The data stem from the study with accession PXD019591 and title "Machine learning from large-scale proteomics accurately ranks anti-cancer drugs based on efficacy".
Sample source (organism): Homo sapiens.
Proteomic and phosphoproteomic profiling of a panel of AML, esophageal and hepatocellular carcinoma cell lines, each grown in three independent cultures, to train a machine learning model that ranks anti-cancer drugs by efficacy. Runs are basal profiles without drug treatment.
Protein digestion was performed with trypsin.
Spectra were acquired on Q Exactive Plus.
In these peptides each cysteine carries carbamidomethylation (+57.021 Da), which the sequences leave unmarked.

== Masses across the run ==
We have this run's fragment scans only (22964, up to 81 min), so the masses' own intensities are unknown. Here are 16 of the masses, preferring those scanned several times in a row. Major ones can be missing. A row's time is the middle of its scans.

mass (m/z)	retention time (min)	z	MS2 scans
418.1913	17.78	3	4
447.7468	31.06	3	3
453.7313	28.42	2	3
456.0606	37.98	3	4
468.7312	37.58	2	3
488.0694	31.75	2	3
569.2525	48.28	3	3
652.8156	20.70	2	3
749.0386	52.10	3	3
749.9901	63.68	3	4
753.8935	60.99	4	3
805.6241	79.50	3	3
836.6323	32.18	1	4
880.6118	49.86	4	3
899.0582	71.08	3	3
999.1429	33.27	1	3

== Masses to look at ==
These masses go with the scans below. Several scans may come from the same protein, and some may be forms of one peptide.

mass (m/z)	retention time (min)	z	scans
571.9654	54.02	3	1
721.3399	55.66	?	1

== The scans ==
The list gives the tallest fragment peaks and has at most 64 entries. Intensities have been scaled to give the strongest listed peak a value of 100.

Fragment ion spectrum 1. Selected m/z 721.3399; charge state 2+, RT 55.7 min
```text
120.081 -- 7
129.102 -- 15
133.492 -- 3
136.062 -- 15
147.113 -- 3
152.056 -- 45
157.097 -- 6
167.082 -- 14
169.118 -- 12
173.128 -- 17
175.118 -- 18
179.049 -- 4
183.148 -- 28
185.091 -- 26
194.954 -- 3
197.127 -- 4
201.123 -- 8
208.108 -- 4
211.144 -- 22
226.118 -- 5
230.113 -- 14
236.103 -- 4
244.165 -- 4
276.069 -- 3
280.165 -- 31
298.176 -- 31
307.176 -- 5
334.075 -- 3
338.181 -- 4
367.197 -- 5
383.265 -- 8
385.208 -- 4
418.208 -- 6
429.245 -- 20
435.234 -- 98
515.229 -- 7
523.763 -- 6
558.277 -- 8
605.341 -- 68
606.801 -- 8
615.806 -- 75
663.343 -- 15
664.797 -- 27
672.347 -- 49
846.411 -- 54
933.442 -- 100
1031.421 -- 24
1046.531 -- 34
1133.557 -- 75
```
Ranked matches:
#1 LPSLSGS[+79.9663]DGIPYR (95%)
From: Ephrin type-A receptor 1 (EPHA1, P21709)
Annotation: 157.097 -> internal-PS-CO, 167.082 -> internal-PS-H2O, 173.128 -> internal-SL-CO, 175.118 -> y1, 183.148 -> a2, 185.091 -> internal-PS, 201.123 -> internal-SL, 211.144 -> b2, 280.165 -> b3-H2O, 298.176 -> b3, 338.181 -> y2, 385.208 -> internal-PSLS, 418.208 -> y3-NH3, 435.234 -> y3, 523.763 -> y10-H3PO4++, 605.341 -> y5, 615.806 -> y12-H3PO4++, 664.797 -> y12++, 672.347 -> prec-H3PO4++, 846.411 -> y8-H3PO4, 933.442 -> y9-H3PO4, 1031.421 -> y9, 1046.531 -> y10-H3PO4, 1133.557 -> y11-H3PO4

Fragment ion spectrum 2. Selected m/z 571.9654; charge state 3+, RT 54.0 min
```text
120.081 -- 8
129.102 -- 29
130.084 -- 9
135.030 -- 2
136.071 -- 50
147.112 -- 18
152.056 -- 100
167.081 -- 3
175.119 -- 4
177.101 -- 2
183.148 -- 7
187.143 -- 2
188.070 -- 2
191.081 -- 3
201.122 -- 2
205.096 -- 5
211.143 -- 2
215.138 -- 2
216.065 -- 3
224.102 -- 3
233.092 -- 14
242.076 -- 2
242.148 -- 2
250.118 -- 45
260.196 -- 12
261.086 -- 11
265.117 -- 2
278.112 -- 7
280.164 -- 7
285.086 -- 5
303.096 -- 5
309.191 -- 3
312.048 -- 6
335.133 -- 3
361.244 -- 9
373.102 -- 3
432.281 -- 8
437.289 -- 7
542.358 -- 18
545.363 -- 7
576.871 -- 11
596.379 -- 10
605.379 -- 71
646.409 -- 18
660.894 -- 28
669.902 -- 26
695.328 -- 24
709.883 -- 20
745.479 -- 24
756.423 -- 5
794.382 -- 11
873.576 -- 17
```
Ranked matches:
#1 NYEGS[+79.9663]PIKVTLATLK (99%)
From: Nucleophosmin (NPM1, P06748)
Annotation: 129.102 -> y1-H2O, 130.084 -> y1-NH3, 147.112 -> y1, 183.148 -> internal-PI-CO, 187.143 -> internal-TL-CO, 201.122 -> internal-VT, 211.143 -> internal-PI, 215.138 -> internal-TL, 250.118 -> a2, 260.196 -> y2, 261.086 -> b2-NH3, 278.112 -> b2, 361.244 -> y3, 432.281 -> y4, 437.289 -> y8++, 542.358 -> y10++, 545.363 -> y5, 576.871 -> y11-H3PO4++, 605.379 -> y12-H3PO4++, 646.409 -> y6, 669.902 -> y13-H3PO4++, 709.883 -> y13-H2O++, 745.479 -> y7, 873.576 -> y8

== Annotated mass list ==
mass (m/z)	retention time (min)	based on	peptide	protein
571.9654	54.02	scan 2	NYEGS[+79.9663]PIKVTLATLK	NPM1
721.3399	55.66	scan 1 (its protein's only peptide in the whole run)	LPSLSGS[+79.9663]DGIPYR	EPHA1 (rests on one peptide)